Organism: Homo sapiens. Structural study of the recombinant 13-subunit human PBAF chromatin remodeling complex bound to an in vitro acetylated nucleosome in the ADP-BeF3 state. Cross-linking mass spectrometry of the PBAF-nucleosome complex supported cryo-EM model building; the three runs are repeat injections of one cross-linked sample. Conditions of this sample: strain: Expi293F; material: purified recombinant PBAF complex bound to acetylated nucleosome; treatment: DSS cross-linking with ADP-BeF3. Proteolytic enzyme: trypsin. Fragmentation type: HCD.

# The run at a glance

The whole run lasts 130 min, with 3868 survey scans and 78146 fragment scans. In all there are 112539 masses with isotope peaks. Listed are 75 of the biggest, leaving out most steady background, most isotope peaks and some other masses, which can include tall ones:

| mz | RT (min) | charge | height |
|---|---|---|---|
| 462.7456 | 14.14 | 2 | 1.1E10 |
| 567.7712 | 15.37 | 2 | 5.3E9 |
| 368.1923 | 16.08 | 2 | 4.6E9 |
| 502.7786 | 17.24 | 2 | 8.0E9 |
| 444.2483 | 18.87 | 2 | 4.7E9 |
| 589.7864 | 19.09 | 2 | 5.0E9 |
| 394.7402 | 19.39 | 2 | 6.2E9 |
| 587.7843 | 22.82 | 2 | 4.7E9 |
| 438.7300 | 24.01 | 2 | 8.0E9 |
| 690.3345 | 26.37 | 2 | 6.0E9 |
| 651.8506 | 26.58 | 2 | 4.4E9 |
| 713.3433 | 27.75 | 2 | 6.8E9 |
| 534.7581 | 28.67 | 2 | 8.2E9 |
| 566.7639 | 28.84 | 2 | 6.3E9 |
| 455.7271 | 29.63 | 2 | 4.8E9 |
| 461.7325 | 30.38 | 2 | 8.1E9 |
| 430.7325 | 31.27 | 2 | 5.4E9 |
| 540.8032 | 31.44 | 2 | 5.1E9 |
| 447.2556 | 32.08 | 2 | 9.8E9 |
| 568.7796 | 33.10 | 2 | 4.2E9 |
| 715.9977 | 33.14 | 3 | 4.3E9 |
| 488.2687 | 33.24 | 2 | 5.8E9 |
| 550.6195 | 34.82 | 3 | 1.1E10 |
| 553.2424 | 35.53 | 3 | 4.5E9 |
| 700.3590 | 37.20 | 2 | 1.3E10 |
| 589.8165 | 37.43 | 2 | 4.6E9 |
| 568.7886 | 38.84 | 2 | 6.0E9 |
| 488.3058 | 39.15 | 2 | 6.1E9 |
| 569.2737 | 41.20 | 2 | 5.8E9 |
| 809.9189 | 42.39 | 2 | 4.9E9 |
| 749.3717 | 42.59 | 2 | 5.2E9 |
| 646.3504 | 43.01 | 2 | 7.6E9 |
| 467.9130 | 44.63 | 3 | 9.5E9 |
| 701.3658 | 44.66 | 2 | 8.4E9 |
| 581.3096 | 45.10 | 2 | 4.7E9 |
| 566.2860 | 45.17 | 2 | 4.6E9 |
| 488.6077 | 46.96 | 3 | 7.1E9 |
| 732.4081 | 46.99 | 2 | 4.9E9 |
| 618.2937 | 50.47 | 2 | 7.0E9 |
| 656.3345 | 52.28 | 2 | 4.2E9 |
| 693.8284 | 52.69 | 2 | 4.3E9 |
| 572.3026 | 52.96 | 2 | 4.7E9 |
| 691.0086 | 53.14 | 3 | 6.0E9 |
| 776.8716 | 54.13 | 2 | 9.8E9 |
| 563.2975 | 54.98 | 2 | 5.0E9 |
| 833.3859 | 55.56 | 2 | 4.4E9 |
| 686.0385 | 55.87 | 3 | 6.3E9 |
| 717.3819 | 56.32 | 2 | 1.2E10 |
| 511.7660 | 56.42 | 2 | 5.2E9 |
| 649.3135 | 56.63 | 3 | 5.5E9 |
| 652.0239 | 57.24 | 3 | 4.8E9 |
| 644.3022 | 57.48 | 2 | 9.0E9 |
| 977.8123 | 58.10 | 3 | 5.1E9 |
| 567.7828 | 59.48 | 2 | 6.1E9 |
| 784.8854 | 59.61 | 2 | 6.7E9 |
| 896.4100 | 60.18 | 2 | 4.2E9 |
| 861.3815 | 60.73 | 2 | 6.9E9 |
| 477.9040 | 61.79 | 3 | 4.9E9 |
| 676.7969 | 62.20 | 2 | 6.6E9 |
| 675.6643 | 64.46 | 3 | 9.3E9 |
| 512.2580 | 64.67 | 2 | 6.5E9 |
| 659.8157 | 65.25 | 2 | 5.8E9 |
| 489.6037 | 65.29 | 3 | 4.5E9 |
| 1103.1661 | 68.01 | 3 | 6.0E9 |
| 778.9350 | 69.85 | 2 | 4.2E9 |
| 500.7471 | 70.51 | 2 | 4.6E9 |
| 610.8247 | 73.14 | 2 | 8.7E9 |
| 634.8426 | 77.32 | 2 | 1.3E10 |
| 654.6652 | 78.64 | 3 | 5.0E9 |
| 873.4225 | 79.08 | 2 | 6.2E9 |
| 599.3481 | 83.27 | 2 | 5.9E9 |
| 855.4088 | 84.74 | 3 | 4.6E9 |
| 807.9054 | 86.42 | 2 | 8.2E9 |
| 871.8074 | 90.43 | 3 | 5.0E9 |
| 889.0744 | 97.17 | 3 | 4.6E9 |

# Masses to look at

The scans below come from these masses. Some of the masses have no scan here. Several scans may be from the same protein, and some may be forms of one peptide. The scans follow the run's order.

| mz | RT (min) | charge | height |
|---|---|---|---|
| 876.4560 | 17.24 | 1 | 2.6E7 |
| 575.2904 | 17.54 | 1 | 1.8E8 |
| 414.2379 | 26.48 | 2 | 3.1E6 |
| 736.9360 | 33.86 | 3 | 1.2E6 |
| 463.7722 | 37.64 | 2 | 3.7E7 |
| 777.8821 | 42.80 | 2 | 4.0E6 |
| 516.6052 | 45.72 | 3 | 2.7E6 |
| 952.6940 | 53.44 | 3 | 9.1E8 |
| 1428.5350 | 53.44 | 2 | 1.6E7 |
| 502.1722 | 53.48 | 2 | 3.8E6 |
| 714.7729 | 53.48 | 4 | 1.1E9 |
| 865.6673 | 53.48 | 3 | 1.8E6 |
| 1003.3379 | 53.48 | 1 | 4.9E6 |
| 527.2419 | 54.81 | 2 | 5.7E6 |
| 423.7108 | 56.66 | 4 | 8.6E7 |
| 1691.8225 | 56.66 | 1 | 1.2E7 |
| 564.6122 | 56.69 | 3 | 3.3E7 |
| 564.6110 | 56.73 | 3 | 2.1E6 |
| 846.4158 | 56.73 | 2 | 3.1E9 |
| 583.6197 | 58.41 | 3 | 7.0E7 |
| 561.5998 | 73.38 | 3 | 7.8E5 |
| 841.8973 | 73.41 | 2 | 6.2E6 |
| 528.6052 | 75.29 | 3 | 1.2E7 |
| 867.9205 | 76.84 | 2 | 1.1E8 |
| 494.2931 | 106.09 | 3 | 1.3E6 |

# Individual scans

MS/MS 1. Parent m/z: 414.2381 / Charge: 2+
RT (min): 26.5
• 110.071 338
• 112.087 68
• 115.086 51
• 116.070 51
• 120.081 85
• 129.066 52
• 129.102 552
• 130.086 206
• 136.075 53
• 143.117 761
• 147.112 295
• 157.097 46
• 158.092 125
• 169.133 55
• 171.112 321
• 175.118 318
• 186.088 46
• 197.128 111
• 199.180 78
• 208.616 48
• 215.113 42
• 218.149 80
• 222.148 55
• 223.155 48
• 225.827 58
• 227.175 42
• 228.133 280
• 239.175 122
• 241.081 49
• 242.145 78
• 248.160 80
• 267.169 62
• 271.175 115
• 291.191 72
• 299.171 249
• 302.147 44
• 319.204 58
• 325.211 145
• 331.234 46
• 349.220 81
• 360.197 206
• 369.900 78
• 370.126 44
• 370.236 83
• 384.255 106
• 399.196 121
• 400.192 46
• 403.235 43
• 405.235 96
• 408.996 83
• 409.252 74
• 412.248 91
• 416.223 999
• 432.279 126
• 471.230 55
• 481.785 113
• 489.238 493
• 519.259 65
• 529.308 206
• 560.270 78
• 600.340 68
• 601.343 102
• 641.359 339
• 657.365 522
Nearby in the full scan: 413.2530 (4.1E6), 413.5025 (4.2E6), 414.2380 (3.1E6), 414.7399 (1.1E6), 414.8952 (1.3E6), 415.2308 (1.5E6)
ID: GLGAIPSGR
Est. probability: 99%
Protein: PHD finger protein 10 (PHF10, Q8WUB8)
Labelled peaks:
  112.087 imm. R-NH3
  129.066 int(GA)
  143.117 a2
  158.092 y1-NH3
  171.112 b2
  175.118 y1
  208.616 y4++
  215.113 y2-NH3
  228.133 b3
  271.175 a4
  299.171 b4
  302.147 y3-NH3
  399.196 y4-NH3
  405.235 p-H2O++
  416.223 y4
  529.308 y5
  600.340 y6
  657.365 y7

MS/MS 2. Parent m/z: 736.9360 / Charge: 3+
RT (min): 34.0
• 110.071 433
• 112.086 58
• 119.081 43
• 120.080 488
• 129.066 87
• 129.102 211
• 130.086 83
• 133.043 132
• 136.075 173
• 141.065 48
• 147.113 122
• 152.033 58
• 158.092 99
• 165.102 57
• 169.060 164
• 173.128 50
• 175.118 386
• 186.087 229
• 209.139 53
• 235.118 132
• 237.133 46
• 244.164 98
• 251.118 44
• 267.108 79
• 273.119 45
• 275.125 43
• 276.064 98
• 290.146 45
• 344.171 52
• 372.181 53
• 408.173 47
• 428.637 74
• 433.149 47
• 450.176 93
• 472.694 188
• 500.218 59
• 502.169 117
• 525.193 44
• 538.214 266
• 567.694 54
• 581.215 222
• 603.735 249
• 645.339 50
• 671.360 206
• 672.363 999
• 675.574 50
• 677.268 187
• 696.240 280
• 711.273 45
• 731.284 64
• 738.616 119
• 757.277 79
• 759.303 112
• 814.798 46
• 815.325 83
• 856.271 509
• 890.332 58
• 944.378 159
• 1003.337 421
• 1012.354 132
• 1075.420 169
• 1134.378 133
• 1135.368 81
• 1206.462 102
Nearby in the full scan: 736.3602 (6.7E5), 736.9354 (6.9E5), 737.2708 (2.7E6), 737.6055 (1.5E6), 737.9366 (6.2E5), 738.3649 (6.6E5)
ID: GQPHHEEEMMFC[Carbamidomethyl]DMC[Carbamidomethyl]DR
Est. probability: 99%
Protein: PHD finger protein 10 (PHF10, Q8WUB8)
Labelled peaks:
  110.071 imm. H
  112.086 imm. R-NH3
  120.080 imm. F
  133.043 imm. C(cam)
  158.092 a2
  169.060 b2-NH3
  175.118 y1
  186.087 b2
  235.118 int(PH)
  267.108 int(HE)
  273.119 y2-NH3
  275.125 int(HH)
  276.064 int(C[Carbamidomethyl]D)
  290.146 y2
  408.173 b7++
  428.637 y6++
  433.149 y3-NH3
  450.176 y3
  472.694 b8++
  502.169 y7++
  525.193 int(HEEE)
  538.214 b9++
  567.694 y8++
  581.215 y4
  603.735 b10++
  677.268 b11++
  696.240 y5
  757.277 b12++
  759.303 int(PHHEEE)
  814.798 b13++
  856.271 y6
  944.378 b8
  1003.337 y7
  1012.354 y15++
  1075.420 b9
  1134.378 y8
  1206.462 b10

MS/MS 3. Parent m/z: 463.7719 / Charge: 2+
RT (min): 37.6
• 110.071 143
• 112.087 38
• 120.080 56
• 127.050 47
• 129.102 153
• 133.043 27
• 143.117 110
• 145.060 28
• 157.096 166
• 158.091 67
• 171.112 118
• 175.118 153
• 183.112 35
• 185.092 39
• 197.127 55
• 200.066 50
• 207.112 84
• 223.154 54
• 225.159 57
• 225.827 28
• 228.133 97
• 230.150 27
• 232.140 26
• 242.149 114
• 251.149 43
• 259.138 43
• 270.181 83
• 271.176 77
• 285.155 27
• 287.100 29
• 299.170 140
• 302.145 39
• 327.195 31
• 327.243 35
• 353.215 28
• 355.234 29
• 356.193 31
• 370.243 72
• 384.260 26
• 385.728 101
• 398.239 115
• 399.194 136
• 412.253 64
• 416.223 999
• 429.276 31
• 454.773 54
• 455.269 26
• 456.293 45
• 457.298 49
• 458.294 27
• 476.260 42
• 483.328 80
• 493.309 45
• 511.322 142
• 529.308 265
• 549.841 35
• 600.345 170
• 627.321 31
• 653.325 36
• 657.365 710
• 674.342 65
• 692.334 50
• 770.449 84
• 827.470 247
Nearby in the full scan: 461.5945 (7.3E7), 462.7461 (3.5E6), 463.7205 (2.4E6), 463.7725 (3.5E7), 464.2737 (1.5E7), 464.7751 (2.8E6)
Against scan 1, this peptide measures about 99.07 Da heavier. The peaks in common include scan 1's y1, y4, y5, y6 and y7. Shifted by that mass: that scan's b2 to 270.181 (b3 here), b4 to 398.239 (b5 here).
ID: VGLGAIPSGR
Est. probability: 99%
Protein: PHD finger protein 10 (PHF10, Q8WUB8)
Labelled peaks:
  112.087 imm. R-NH3
  127.050 int(SG-H2O)
  129.102 a2
  143.117 int(GL-CO)
  145.060 int(SG)
  157.096 b2
  158.091 y1-NH3
  171.112 int(GL)
  175.118 y1
  185.092 int(PS)
  228.133 int(GLG)
  232.140 y2
  242.149 int(LGA)
  270.181 b3
  299.170 int(GLGA)
  302.145 y3-NH3
  355.234 int(LGAI)
  370.243 a5
  385.728 y8++
  398.239 b5
  399.194 y4-NH3
  416.223 y4
  454.773 p-H2O++
  483.328 a6
  493.309 b6-H2O
  511.322 b6
  529.308 y5
  600.345 y6
  657.365 y7
  770.449 y8
  827.470 y9

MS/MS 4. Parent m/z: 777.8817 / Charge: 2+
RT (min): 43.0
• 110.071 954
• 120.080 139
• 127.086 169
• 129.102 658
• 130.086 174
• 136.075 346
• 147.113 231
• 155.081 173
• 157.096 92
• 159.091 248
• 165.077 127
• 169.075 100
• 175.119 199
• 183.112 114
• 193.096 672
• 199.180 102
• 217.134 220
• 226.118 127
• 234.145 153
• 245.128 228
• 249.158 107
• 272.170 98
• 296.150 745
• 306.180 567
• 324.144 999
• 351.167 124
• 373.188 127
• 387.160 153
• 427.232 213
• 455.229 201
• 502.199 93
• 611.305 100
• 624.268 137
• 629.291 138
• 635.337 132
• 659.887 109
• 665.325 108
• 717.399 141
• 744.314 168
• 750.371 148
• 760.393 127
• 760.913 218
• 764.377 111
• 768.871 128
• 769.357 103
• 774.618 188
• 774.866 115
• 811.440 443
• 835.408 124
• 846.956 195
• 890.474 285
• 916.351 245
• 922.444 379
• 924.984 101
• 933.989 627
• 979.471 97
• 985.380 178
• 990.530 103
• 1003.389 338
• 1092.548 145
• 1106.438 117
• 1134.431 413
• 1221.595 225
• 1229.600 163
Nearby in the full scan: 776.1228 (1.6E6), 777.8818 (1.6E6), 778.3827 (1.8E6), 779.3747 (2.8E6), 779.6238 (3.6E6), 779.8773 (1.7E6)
ID: no peptide assigned

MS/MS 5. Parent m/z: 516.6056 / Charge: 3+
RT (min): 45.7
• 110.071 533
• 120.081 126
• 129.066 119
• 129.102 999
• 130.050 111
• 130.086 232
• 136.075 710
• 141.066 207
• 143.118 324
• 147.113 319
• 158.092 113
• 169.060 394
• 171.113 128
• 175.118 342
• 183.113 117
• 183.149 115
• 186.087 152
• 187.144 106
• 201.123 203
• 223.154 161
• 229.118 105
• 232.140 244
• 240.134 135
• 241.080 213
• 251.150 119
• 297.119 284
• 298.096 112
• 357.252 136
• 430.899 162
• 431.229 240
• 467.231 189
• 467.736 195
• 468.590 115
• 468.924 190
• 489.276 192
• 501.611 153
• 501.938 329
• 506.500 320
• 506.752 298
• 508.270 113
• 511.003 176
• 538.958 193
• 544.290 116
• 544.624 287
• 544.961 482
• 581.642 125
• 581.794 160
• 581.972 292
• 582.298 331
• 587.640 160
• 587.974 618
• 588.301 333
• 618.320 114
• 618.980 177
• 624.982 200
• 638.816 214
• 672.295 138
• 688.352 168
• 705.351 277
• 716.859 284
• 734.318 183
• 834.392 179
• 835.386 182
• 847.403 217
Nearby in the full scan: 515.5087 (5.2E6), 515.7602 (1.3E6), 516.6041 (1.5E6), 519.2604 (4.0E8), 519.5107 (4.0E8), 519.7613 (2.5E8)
ID: GLSIRSVC[Carbamidomethyl]WKADR
Est. probability: 90%
Protein: Echinoderm microtubule-associated protein-like 6 (EML6, Q6ZMW3)
Labelled peaks:
  143.118 a2
  158.092 y1-NH3
  171.113 b2
  175.118 y1
  240.134 b3-H2O
  489.276 y4
  835.386 y6

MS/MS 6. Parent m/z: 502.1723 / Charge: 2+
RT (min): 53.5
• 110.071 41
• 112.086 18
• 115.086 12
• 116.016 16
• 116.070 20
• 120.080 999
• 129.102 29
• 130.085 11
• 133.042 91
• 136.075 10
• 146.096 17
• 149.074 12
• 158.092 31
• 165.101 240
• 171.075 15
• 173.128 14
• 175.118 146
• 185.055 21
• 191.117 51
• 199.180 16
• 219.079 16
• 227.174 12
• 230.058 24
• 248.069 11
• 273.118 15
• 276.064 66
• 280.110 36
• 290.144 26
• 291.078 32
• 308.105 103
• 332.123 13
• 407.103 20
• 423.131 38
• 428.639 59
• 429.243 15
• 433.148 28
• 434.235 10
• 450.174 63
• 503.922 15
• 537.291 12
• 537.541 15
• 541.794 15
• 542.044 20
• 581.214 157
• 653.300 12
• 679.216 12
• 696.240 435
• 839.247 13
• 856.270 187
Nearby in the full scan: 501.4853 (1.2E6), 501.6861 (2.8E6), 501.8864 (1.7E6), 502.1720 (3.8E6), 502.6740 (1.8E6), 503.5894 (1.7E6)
Relative to scan 2, this peptide measures about 1205.46 Da lighter. Shared peaks include that scan's y1, y2, y3, y4, y5, y6 and y6++.
ID: FC[Carbamidomethyl]DMC[Carbamidomethyl]DR
Est. probability: 99%
Protein: PHD finger protein 10 (PHF10, Q8WUB8)
Labelled peaks:
  112.086 imm. R-NH3
  120.080 imm. F
  133.042 imm. C(cam)
  158.092 y1-NH3
  175.118 y1
  248.069 int(C[Carbamidomethyl]D-CO)
  273.118 y2-NH3
  276.064 int(C[Carbamidomethyl]D)
  280.110 a2
  290.144 y2
  308.105 b2
  407.103 int(C[Carbamidomethyl]DM)
  423.131 b3
  428.639 y6++
  433.148 y3-NH3
  450.174 y3
  581.214 y4
  679.216 y5-NH3
  696.240 y5
  839.247 y6-NH3
  856.270 y6

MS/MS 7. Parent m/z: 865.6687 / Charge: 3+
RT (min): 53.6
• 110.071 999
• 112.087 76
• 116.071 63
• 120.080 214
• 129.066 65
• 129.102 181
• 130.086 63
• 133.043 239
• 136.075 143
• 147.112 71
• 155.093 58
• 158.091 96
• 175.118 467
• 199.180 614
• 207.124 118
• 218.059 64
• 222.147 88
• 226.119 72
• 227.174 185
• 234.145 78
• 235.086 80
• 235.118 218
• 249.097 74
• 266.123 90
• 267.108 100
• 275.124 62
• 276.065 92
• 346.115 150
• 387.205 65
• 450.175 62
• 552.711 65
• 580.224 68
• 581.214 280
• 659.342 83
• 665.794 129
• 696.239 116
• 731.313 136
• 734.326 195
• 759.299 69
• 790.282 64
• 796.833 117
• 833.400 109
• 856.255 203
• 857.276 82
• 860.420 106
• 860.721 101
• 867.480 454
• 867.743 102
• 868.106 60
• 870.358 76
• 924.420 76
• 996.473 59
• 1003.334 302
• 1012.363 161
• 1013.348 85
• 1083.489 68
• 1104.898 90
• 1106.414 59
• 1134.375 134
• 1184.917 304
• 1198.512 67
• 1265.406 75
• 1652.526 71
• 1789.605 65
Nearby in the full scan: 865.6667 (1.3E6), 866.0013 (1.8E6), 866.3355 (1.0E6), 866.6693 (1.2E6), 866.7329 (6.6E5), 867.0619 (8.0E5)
Relative to scan 2, the neutral mass is about 386.20 Da heavier. Shared peaks include scan 2's y1, y3, y4, y5, y7, y8 and y15++. Moved by the same mass, divided by the ion's charge: that scan's b8++ to 665.794 (b11++ here), b9++ to 731.313 (b12++ here), b10++ to 796.833 (b13++ here), b11++ to 870.358 (b14++ here).
ID: IIC[Carbamidomethyl]GQPHHEEEMMFC[Carbamidomethyl]DMC[Carbamidomethyl]DR
Est. probability: 99%
Protein: PHD finger protein 10 (PHF10, Q8WUB8)
Labelled peaks:
  110.071 imm. H
  112.087 imm. R-NH3
  120.080 imm. F
  133.043 imm. C(cam)
  158.091 y1-NH3
  175.118 y1
  199.180 a2
  207.124 int(PH-CO)
  218.059 int(C[Carbamidomethyl]G)
  226.119 int(QP)
  227.174 b2
  235.118 int(PH)
  249.097 int(HE-H2O)
  267.108 int(HE)
  275.124 int(HH)
  276.065 int(C[Carbamidomethyl]D)
  346.115 int(C[Carbamidomethyl]GQ)
  387.205 b3
  450.175 y3
  581.214 y4
  665.794 b11++
  696.239 y5
  731.313 b12++
  759.299 int(PHHEEE)
  790.282 y18+++
  796.833 b13++
  870.358 b14++
  1003.334 y7
  1012.363 y15++
  1104.898 y17++
  1134.375 y8
  1184.917 y18++
  1265.406 y9
  1652.526 y12
  1789.605 y13

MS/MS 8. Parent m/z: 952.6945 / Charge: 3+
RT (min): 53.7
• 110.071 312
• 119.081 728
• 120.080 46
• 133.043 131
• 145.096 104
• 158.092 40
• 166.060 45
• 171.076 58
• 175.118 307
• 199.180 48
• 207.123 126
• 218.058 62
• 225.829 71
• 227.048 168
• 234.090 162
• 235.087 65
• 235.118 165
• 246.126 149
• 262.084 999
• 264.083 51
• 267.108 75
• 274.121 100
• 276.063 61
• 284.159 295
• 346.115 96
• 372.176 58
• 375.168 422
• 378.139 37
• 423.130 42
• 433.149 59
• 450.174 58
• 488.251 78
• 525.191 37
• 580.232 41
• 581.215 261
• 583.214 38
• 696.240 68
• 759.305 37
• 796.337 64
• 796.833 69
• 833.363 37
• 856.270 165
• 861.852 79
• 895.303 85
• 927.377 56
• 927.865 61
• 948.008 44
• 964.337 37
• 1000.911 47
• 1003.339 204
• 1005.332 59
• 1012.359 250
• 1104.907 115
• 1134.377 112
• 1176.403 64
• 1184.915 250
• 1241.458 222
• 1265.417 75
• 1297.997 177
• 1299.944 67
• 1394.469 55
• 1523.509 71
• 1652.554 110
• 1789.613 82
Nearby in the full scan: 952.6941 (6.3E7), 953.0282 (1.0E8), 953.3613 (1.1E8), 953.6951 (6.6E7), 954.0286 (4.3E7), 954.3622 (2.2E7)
Compared with scan 7, the neutral mass is about 261.08 Da heavier. Recurring here: that scan's y7, y8, y9, y12, y13, y15++, y17++ and y18++. Moved by the same mass, divided by the ion's charge: that scan's b2 to 488.251 (b4 here), b11++ to 796.337 (b13++ here), b12++ to 861.852 (b14++ here), b13++ to 927.377 (b15++ here), b14++ to 1000.911 (b16++ here).
ID: TC[Carbamidomethyl]IIC[Carbamidomethyl]GQPHHEEEMMFC[Carbamidomethyl]DMC[Carbamidomethyl]DR
Est. probability: 99%
Protein: PHD finger protein 10 (PHF10, Q8WUB8)
Labelled peaks:
  110.071 imm. H
  120.080 imm. F
  133.043 imm. C(cam)
  158.092 y1-NH3
  175.118 y1
  207.123 int(PH-CO)
  218.058 int(C[Carbamidomethyl]G)
  234.090 a2
  235.118 int(PH)
  246.126 int(C[Carbamidomethyl]I-CO)
  262.084 b2
  267.108 int(HE)
  274.121 int(C[Carbamidomethyl]I)
  276.063 int(C[Carbamidomethyl]D)
  346.115 int(C[Carbamidomethyl]GQ)
  372.176 int(PHH)
  375.168 b3
  423.130 int(FC[Carbamidomethyl]D)
  433.149 y3-NH3
  450.174 y3
  488.251 b4
  525.191 int(HEEE)
  581.215 y4
  696.240 y5
  759.305 int(PHHEEE)
  796.337 b13++
  796.833 b13++ 13C
  833.363 b7
  856.270 y6
  861.852 b14++
  895.303 y13++
  927.377 b15++
  1000.911 b16++
  1003.339 y7
  1012.359 y15++
  1104.907 y17++
  1134.377 y8
  1176.403 y18-NH3++
  1184.915 y18++
  1241.458 y19++
  1265.417 y9
  1297.997 y20++
  1394.469 y10
  1523.509 y11
  1652.554 y12
  1789.613 y13

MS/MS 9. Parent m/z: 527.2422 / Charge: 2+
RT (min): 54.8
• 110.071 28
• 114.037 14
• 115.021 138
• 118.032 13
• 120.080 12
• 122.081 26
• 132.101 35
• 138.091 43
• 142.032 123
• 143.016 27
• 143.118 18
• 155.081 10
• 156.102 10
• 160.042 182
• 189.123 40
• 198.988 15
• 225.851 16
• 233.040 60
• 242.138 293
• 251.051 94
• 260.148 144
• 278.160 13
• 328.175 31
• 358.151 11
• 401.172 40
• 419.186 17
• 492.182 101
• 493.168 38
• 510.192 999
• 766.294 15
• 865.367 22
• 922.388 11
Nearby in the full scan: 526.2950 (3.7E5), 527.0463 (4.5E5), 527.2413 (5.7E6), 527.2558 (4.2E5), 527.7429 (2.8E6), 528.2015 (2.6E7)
ID: GYHTFC[Carbamidomethyl]VGL
Est. probability: 70%
Protein: PHD finger protein 10 (PHF10, Q8WUB8), if the peptide is right
Labelled peaks:
  110.071 imm. H
  120.080 imm. F
  132.101 y1
  189.123 y2
  358.151 b3
  766.294 b6
  865.367 b7
  922.388 b8

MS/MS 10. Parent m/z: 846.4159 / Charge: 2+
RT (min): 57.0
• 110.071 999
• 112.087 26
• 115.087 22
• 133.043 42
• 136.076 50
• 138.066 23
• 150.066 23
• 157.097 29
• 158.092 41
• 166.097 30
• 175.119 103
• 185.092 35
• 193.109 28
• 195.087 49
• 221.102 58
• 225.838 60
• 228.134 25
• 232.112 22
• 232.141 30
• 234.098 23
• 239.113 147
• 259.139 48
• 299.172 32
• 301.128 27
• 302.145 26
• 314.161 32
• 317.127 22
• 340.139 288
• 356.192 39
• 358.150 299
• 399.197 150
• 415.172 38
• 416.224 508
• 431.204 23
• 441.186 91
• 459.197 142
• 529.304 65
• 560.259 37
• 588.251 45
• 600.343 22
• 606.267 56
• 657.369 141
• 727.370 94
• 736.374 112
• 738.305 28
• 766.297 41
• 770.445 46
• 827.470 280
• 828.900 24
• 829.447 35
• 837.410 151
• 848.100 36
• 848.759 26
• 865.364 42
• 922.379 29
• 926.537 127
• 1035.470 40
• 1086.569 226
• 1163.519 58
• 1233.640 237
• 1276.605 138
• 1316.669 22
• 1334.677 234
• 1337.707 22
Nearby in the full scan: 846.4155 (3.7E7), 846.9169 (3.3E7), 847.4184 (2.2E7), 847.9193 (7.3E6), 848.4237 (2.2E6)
Against scan 3, the neutral mass is about 765.29 Da heavier. Shared peaks include scan 3's y1, y2, y4, y5, y6, y7, y8 and y9. Moved by the same mass: scan 3's b2 to 922.379 (b8 here), b3 to 1035.470 (b9 here), b5 to 1163.519 (b11 here), b6 to 1276.605 (b12 here).
ID: GYHTFC[Carbamidomethyl]VGLGAIPSGR
Est. probability: 99%
Protein: PHD finger protein 10 (PHF10, Q8WUB8)
Labelled peaks:
  110.071 imm. H
  112.087 imm. R-NH3
  133.043 imm. C(cam)
  136.076 imm. Y
  157.097 int(VG)
  158.092 y1-NH3
  175.119 y1
  185.092 int(PS)
  221.102 int(HT-H2O)
  228.134 int(GLG)
  232.141 y2
  239.113 int(HT)
  299.172 int(GLGA)
  301.128 int(YH)
  302.145 y3-NH3
  317.127 int(C[Carbamidomethyl]VG)
  340.139 b3-H2O
  358.150 b3
  399.197 y4-NH3
  416.224 y4
  431.204 a4
  441.186 b4-H2O
  459.197 b4
  529.304 y5
  588.251 b5-H2O
  600.343 y6
  606.267 b5
  657.369 y7
  727.370 y14-H2O++
  736.374 y14++
  738.305 a6
  766.297 b6
  770.445 y8
  827.470 y9
  837.410 p-H2O++
  865.364 b7
  922.379 b8
  926.537 y10
  1035.470 b9
  1086.569 y11
  1163.519 b11
  1233.640 y12
  1276.605 b12
  1316.669 y13-H2O
  1334.677 y13

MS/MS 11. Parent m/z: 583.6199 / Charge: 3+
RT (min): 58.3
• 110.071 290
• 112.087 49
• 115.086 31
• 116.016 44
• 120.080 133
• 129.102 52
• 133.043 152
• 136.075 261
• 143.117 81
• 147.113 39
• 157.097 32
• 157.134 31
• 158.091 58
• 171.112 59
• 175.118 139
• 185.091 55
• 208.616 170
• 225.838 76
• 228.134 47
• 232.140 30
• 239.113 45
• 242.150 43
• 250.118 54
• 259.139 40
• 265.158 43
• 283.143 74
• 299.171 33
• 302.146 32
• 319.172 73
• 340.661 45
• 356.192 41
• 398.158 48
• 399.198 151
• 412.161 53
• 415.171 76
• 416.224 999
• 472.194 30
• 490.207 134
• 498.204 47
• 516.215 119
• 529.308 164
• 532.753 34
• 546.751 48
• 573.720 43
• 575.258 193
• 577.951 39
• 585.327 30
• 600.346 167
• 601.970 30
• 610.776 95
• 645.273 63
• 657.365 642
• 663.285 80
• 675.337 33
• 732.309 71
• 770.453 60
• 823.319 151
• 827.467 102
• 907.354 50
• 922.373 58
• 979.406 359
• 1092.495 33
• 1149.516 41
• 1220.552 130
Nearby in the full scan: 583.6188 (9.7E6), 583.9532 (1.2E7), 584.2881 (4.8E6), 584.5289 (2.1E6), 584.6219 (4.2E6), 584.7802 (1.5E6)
ID: [Carbamidomethyl]-GYHTFC[Carbamidomethyl]VGLGAIPSGR
Est. probability: 45%
Alternative assignments: GYH[Carbamidomethyl]TFC[Carbamidomethyl]VGLGAIPSGR [25%]
Protein: PHD finger protein 10 (PHF10, Q8WUB8), if the peptide is right
Labelled peaks (best match):
  110.071 imm. H
  112.087 imm. R-NH3
  120.080 imm. F
  129.102 int(VG-CO)
  133.043 imm. C(cam)
  136.075 imm. Y
  143.117 int(GL-CO)
  157.097 int(VG)
  158.091 y1-NH3
  171.112 int(GL)
  175.118 y1
  185.091 int(PS)
  208.616 y4++
  228.134 int(GLG)
  232.140 y2
  239.113 int(HT)
  242.150 int(LGA)
  250.118 a2
  265.158 y5++
  299.171 int(GLGA)
  302.146 y3-NH3
  319.172 y3
  399.198 y4-NH3
  412.161 b6++
  415.171 b3
  416.224 y4
  490.207 b8++
  498.204 b4-H2O
  516.215 b4
  529.308 y5
  546.751 b9++
  575.258 b10++
  577.951 p-NH3+++
  600.346 y6
  610.776 b11++
  645.273 b5-H2O
  657.365 y7
  663.285 b5
  770.453 y8
  823.319 b6
  827.467 y9
  979.406 b8
  1092.495 b9
  1149.516 b10
  1220.552 b11

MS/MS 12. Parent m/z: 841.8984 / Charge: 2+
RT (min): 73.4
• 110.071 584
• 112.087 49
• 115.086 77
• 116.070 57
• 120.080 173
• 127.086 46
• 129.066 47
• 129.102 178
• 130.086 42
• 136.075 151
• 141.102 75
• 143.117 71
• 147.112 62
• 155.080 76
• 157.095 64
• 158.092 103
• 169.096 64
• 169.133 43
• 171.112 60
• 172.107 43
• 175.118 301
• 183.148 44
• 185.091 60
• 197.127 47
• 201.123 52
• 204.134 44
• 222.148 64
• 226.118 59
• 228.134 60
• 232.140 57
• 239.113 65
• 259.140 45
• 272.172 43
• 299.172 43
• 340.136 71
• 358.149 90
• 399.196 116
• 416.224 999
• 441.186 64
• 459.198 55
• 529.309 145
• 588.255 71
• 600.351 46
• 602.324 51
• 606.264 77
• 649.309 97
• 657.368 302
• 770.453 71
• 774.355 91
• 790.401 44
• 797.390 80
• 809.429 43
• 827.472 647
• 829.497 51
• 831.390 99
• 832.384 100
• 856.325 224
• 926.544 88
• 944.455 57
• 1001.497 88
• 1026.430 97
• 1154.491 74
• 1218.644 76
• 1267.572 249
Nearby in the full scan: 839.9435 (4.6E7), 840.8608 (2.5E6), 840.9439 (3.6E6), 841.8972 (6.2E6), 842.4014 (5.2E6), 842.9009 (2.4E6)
Compared with scan 10, the neutral mass is about 9.03 Da lighter. Recurring here: scan 10's y2, y4, y5, y6, y7, y8, y9 and y10. Moved by the same mass: scan 10's b7 to 856.325, b9 to 1026.430, b11 to 1154.491, b12 to 1267.572.
ID: GYHTFC[Trioxidation]VGLGAIPSGR
Est. probability: 90%
Protein: PHD finger protein 10 (PHF10, Q8WUB8)
Labelled peaks:
  110.071 imm. H
  112.087 imm. R-NH3
  120.080 imm. F
  129.066 int(GA)
  129.102 int(VG-CO)
  136.075 imm. Y
  143.117 int(GL-CO)
  157.095 int(VG)
  158.092 y1-NH3
  171.112 int(GL)
  175.118 y1
  185.091 int(PS)
  228.134 int(GLG)
  232.140 y2
  239.113 int(HT)
  299.172 int(GLGA)
  340.136 b3-H2O
  358.149 b3
  399.196 y4-NH3
  416.224 y4
  441.186 b4-H2O
  459.198 b4
  529.309 y5
  588.255 b5-H2O
  600.351 y6
  606.264 b5
  657.368 y7
  770.453 y8
  827.472 y9
  856.325 b7
  926.544 y10
  1026.430 b9
  1154.491 b11
  1267.572 b12

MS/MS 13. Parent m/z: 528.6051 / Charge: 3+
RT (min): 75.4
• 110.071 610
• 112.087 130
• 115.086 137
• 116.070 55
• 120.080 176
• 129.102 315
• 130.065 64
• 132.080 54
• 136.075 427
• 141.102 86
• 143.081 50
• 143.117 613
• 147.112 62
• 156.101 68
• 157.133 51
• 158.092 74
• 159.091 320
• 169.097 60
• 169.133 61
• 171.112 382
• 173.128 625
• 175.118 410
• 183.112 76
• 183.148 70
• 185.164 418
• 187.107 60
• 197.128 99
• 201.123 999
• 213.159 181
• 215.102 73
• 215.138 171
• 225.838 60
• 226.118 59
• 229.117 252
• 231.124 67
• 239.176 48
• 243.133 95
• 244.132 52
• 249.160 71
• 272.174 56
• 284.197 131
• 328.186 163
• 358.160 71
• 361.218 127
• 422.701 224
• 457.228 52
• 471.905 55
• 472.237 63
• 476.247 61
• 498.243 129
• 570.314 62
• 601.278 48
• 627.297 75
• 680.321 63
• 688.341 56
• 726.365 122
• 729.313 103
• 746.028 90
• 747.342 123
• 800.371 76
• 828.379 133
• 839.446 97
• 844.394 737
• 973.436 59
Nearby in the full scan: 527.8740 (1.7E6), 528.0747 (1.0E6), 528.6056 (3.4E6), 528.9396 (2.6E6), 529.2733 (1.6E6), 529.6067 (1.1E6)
ID: AVLVDLEPGT[Dehydrated]MDSVR
Est. probability: 75%
Alternative assignments: AVLVDLEPGTMD[Dehydrated]SVR [5%]
Protein: Tubulin beta-4B chain (TUBB4B, P68371) (or a close relative), if the peptide is right
Labelled peaks (best match):
  112.087 imm. R-NH3
  143.117 a2
  158.092 y1-NH3
  171.112 b2
  175.118 y1
  284.197 b3
  328.186 int(LVD)
  358.160 int(DLE)
  361.218 y3
  422.701 y8++
  457.228 int(VDLE)
  471.905 y13+++
  472.237 y13+++ 13C
  476.247 y4
  601.278 y11++
  747.342 y7
  844.394 y8
  973.436 y9

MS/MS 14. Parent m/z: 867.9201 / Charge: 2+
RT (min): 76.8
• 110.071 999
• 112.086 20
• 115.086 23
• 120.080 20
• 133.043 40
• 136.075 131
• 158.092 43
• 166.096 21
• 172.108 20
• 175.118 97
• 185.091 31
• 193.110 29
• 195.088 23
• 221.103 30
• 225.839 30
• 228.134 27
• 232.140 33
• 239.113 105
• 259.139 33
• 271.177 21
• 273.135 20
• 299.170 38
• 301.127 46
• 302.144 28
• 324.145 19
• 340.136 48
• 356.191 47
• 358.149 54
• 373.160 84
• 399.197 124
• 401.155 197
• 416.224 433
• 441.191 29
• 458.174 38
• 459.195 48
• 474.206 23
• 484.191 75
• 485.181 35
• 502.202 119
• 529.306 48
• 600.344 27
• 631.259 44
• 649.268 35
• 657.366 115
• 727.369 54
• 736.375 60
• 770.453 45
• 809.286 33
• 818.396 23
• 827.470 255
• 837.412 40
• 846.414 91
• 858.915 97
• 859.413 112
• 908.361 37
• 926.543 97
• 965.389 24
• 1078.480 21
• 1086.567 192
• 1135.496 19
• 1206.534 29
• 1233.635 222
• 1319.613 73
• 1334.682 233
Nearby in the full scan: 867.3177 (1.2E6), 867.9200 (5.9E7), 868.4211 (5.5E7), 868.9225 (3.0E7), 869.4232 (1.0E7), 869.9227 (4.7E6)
Relative to scan 10, this peptide measures about 43.01 Da heavier. Recurring here: that scan's y7, y8, y9, y10, y11, y12, y13 and y14++. Shifted by that mass: that scan's b3 to 401.155, b4 to 502.202, b5 to 649.268, b7 to 908.361, b8 to 965.389.
ID: [Carbamyl]-GYHTFC[Carbamidomethyl]VGLGAIPSGR
Est. probability: 85%
Protein: PHD finger protein 10 (PHF10, Q8WUB8)
Labelled peaks:
  110.071 imm. H
  112.086 imm. R-NH3
  120.080 imm. F
  133.043 imm. C(cam)
  136.075 imm. Y
  158.092 y1-NH3
  175.118 y1
  185.091 int(PS)
  221.103 int(HT-H2O)
  228.134 int(GLG)
  232.140 y2
  239.113 int(HT)
  273.135 int(YH-CO)
  299.170 int(GLGA)
  301.127 int(YH)
  302.144 y3-NH3
  373.160 a3
  399.197 y4-NH3
  401.155 b3
  416.224 y4
  474.206 a4
  484.191 b4-H2O
  502.202 b4
  529.306 y5
  600.344 y6
  631.259 b5-H2O
  649.268 b5
  657.366 y7
  727.369 y14-H2O++
  736.375 y14++
  770.453 y8
  827.470 y9
  858.915 p-H2O++
  859.413 p-NH3++
  908.361 b7
  926.543 y10
  965.389 b8
  1078.480 b9
  1086.567 y11
  1135.496 b10
  1206.534 b11
  1233.635 y12
  1319.613 b12
  1334.682 y13

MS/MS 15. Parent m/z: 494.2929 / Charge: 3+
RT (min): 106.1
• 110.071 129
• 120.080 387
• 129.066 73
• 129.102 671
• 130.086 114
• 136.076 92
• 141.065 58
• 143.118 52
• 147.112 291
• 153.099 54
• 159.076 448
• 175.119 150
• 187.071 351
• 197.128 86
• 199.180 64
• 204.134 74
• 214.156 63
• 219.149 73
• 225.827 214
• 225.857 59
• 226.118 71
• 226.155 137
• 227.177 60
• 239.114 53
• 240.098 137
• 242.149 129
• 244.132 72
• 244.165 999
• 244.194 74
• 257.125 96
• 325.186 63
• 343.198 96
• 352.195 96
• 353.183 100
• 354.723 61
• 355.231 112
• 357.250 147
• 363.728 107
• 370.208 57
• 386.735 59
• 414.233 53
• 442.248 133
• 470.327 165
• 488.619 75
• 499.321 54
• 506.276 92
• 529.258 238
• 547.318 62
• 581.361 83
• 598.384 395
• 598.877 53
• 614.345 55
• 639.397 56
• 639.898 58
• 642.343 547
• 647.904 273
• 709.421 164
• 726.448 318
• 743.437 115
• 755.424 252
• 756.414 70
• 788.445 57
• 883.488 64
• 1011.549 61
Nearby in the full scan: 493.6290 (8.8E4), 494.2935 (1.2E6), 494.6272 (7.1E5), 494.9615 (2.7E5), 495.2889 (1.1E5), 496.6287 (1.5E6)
ID: DAVKDLLQQLLPK
Est. probability: 99%
Protein: General transcription factor IIH subunit 1 (GTF2H1, P32780)
Labelled peaks:
  129.102 y1-H2O
  130.086 y1-NH3
  147.112 y1
  159.076 a2
  187.071 b2
  199.180 int(LL-CO)
  214.156 int(LQ-CO)
  226.155 y2-H2O
  227.177 int(LL)
  242.149 int(LQ)
  244.165 y2
  257.125 int(QQ)
  343.198 int(VKD)
  355.231 int(LLQ)
  357.250 y3
  363.728 y6++
  370.208 int(LQQ)
  414.233 b4
  442.248 b8++
  470.327 y4
  488.619 p-NH3+++
  506.276 b9++
  529.258 b5
  581.361 y5-NH3
  598.384 y5
  614.345 a6
  639.397 y11-NH3++
  639.898 y11-NH3++ 13C
  642.343 b6
  647.904 y11++
  709.421 y6-NH3
  726.448 y6
  755.424 b7
  883.488 b8
  1011.549 b9

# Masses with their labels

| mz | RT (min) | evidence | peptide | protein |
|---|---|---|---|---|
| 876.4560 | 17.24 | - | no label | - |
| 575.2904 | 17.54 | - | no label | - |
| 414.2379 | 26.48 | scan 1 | GLGAIPSGR | PHF10 |
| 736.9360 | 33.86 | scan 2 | GQPHHEEEMMFC[Carbamidomethyl]DMC[Carbamidomethyl]DR | PHF10 |
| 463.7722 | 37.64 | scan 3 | VGLGAIPSGR | PHF10 |
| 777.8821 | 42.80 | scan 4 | no label | - |
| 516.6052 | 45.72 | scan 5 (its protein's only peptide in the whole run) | GLSIRSVC[Carbamidomethyl]WKADR | EML6 (rests on one peptide) |
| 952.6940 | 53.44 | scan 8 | TC[Carbamidomethyl]IIC[Carbamidomethyl]GQPHHEEEMMFC[Carbamidomethyl]DMC[Carbamidomethyl]DR | PHF10 |
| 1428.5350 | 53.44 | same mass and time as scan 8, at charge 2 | TC[Carbamidomethyl]IIC[Carbamidomethyl]GQPHHEEEMMFC[Carbamidomethyl]DMC[Carbamidomethyl]DR | PHF10 |
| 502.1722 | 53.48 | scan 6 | FC[Carbamidomethyl]DMC[Carbamidomethyl]DR | PHF10 |
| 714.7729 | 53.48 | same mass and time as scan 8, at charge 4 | TC[Carbamidomethyl]IIC[Carbamidomethyl]GQPHHEEEMMFC[Carbamidomethyl]DMC[Carbamidomethyl]DR | PHF10 |
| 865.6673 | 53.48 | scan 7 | IIC[Carbamidomethyl]GQPHHEEEMMFC[Carbamidomethyl]DMC[Carbamidomethyl]DR | PHF10 |
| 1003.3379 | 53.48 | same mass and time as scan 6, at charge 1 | FC[Carbamidomethyl]DMC[Carbamidomethyl]DR | PHF10 |
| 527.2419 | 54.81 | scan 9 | GYHTFC[Carbamidomethyl]VGL (uncertain) | PHF10, if the peptide is right |
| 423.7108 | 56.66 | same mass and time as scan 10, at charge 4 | GYHTFC[Carbamidomethyl]VGLGAIPSGR | PHF10 |
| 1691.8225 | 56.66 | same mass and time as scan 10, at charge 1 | GYHTFC[Carbamidomethyl]VGLGAIPSGR | PHF10 |
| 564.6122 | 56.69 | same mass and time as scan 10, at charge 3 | GYHTFC[Carbamidomethyl]VGLGAIPSGR | PHF10 |
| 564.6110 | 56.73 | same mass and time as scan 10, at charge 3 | GYHTFC[Carbamidomethyl]VGLGAIPSGR | PHF10 |
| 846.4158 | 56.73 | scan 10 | GYHTFC[Carbamidomethyl]VGLGAIPSGR | PHF10 |
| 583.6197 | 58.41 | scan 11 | [Carbamidomethyl]-GYHTFC[Carbamidomethyl]VGLGAIPSGR (only a guess) | PHF10, if the peptide is right |
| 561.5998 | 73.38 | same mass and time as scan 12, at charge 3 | GYHTFC[Trioxidation]VGLGAIPSGR | PHF10 |
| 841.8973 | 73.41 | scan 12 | GYHTFC[Trioxidation]VGLGAIPSGR | PHF10 |
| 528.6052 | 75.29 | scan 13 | AVLVDLEPGT[Dehydrated]MDSVR (uncertain) | TUBB4B (or a close relative), if the peptide is right |
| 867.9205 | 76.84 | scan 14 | [Carbamyl]-GYHTFC[Carbamidomethyl]VGLGAIPSGR | PHF10 |
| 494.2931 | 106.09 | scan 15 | DAVKDLLQQLLPK | GTF2H1 |

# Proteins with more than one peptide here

- Scans 1, 2, 3, 6, 7, 8, 10, 12 and 14: 7 peptides of PHD finger protein 10 (PHF10, Q8WUB8). These scans cover residues 435-472 of its 498 residues. Scans 9 and 11 may belong here too.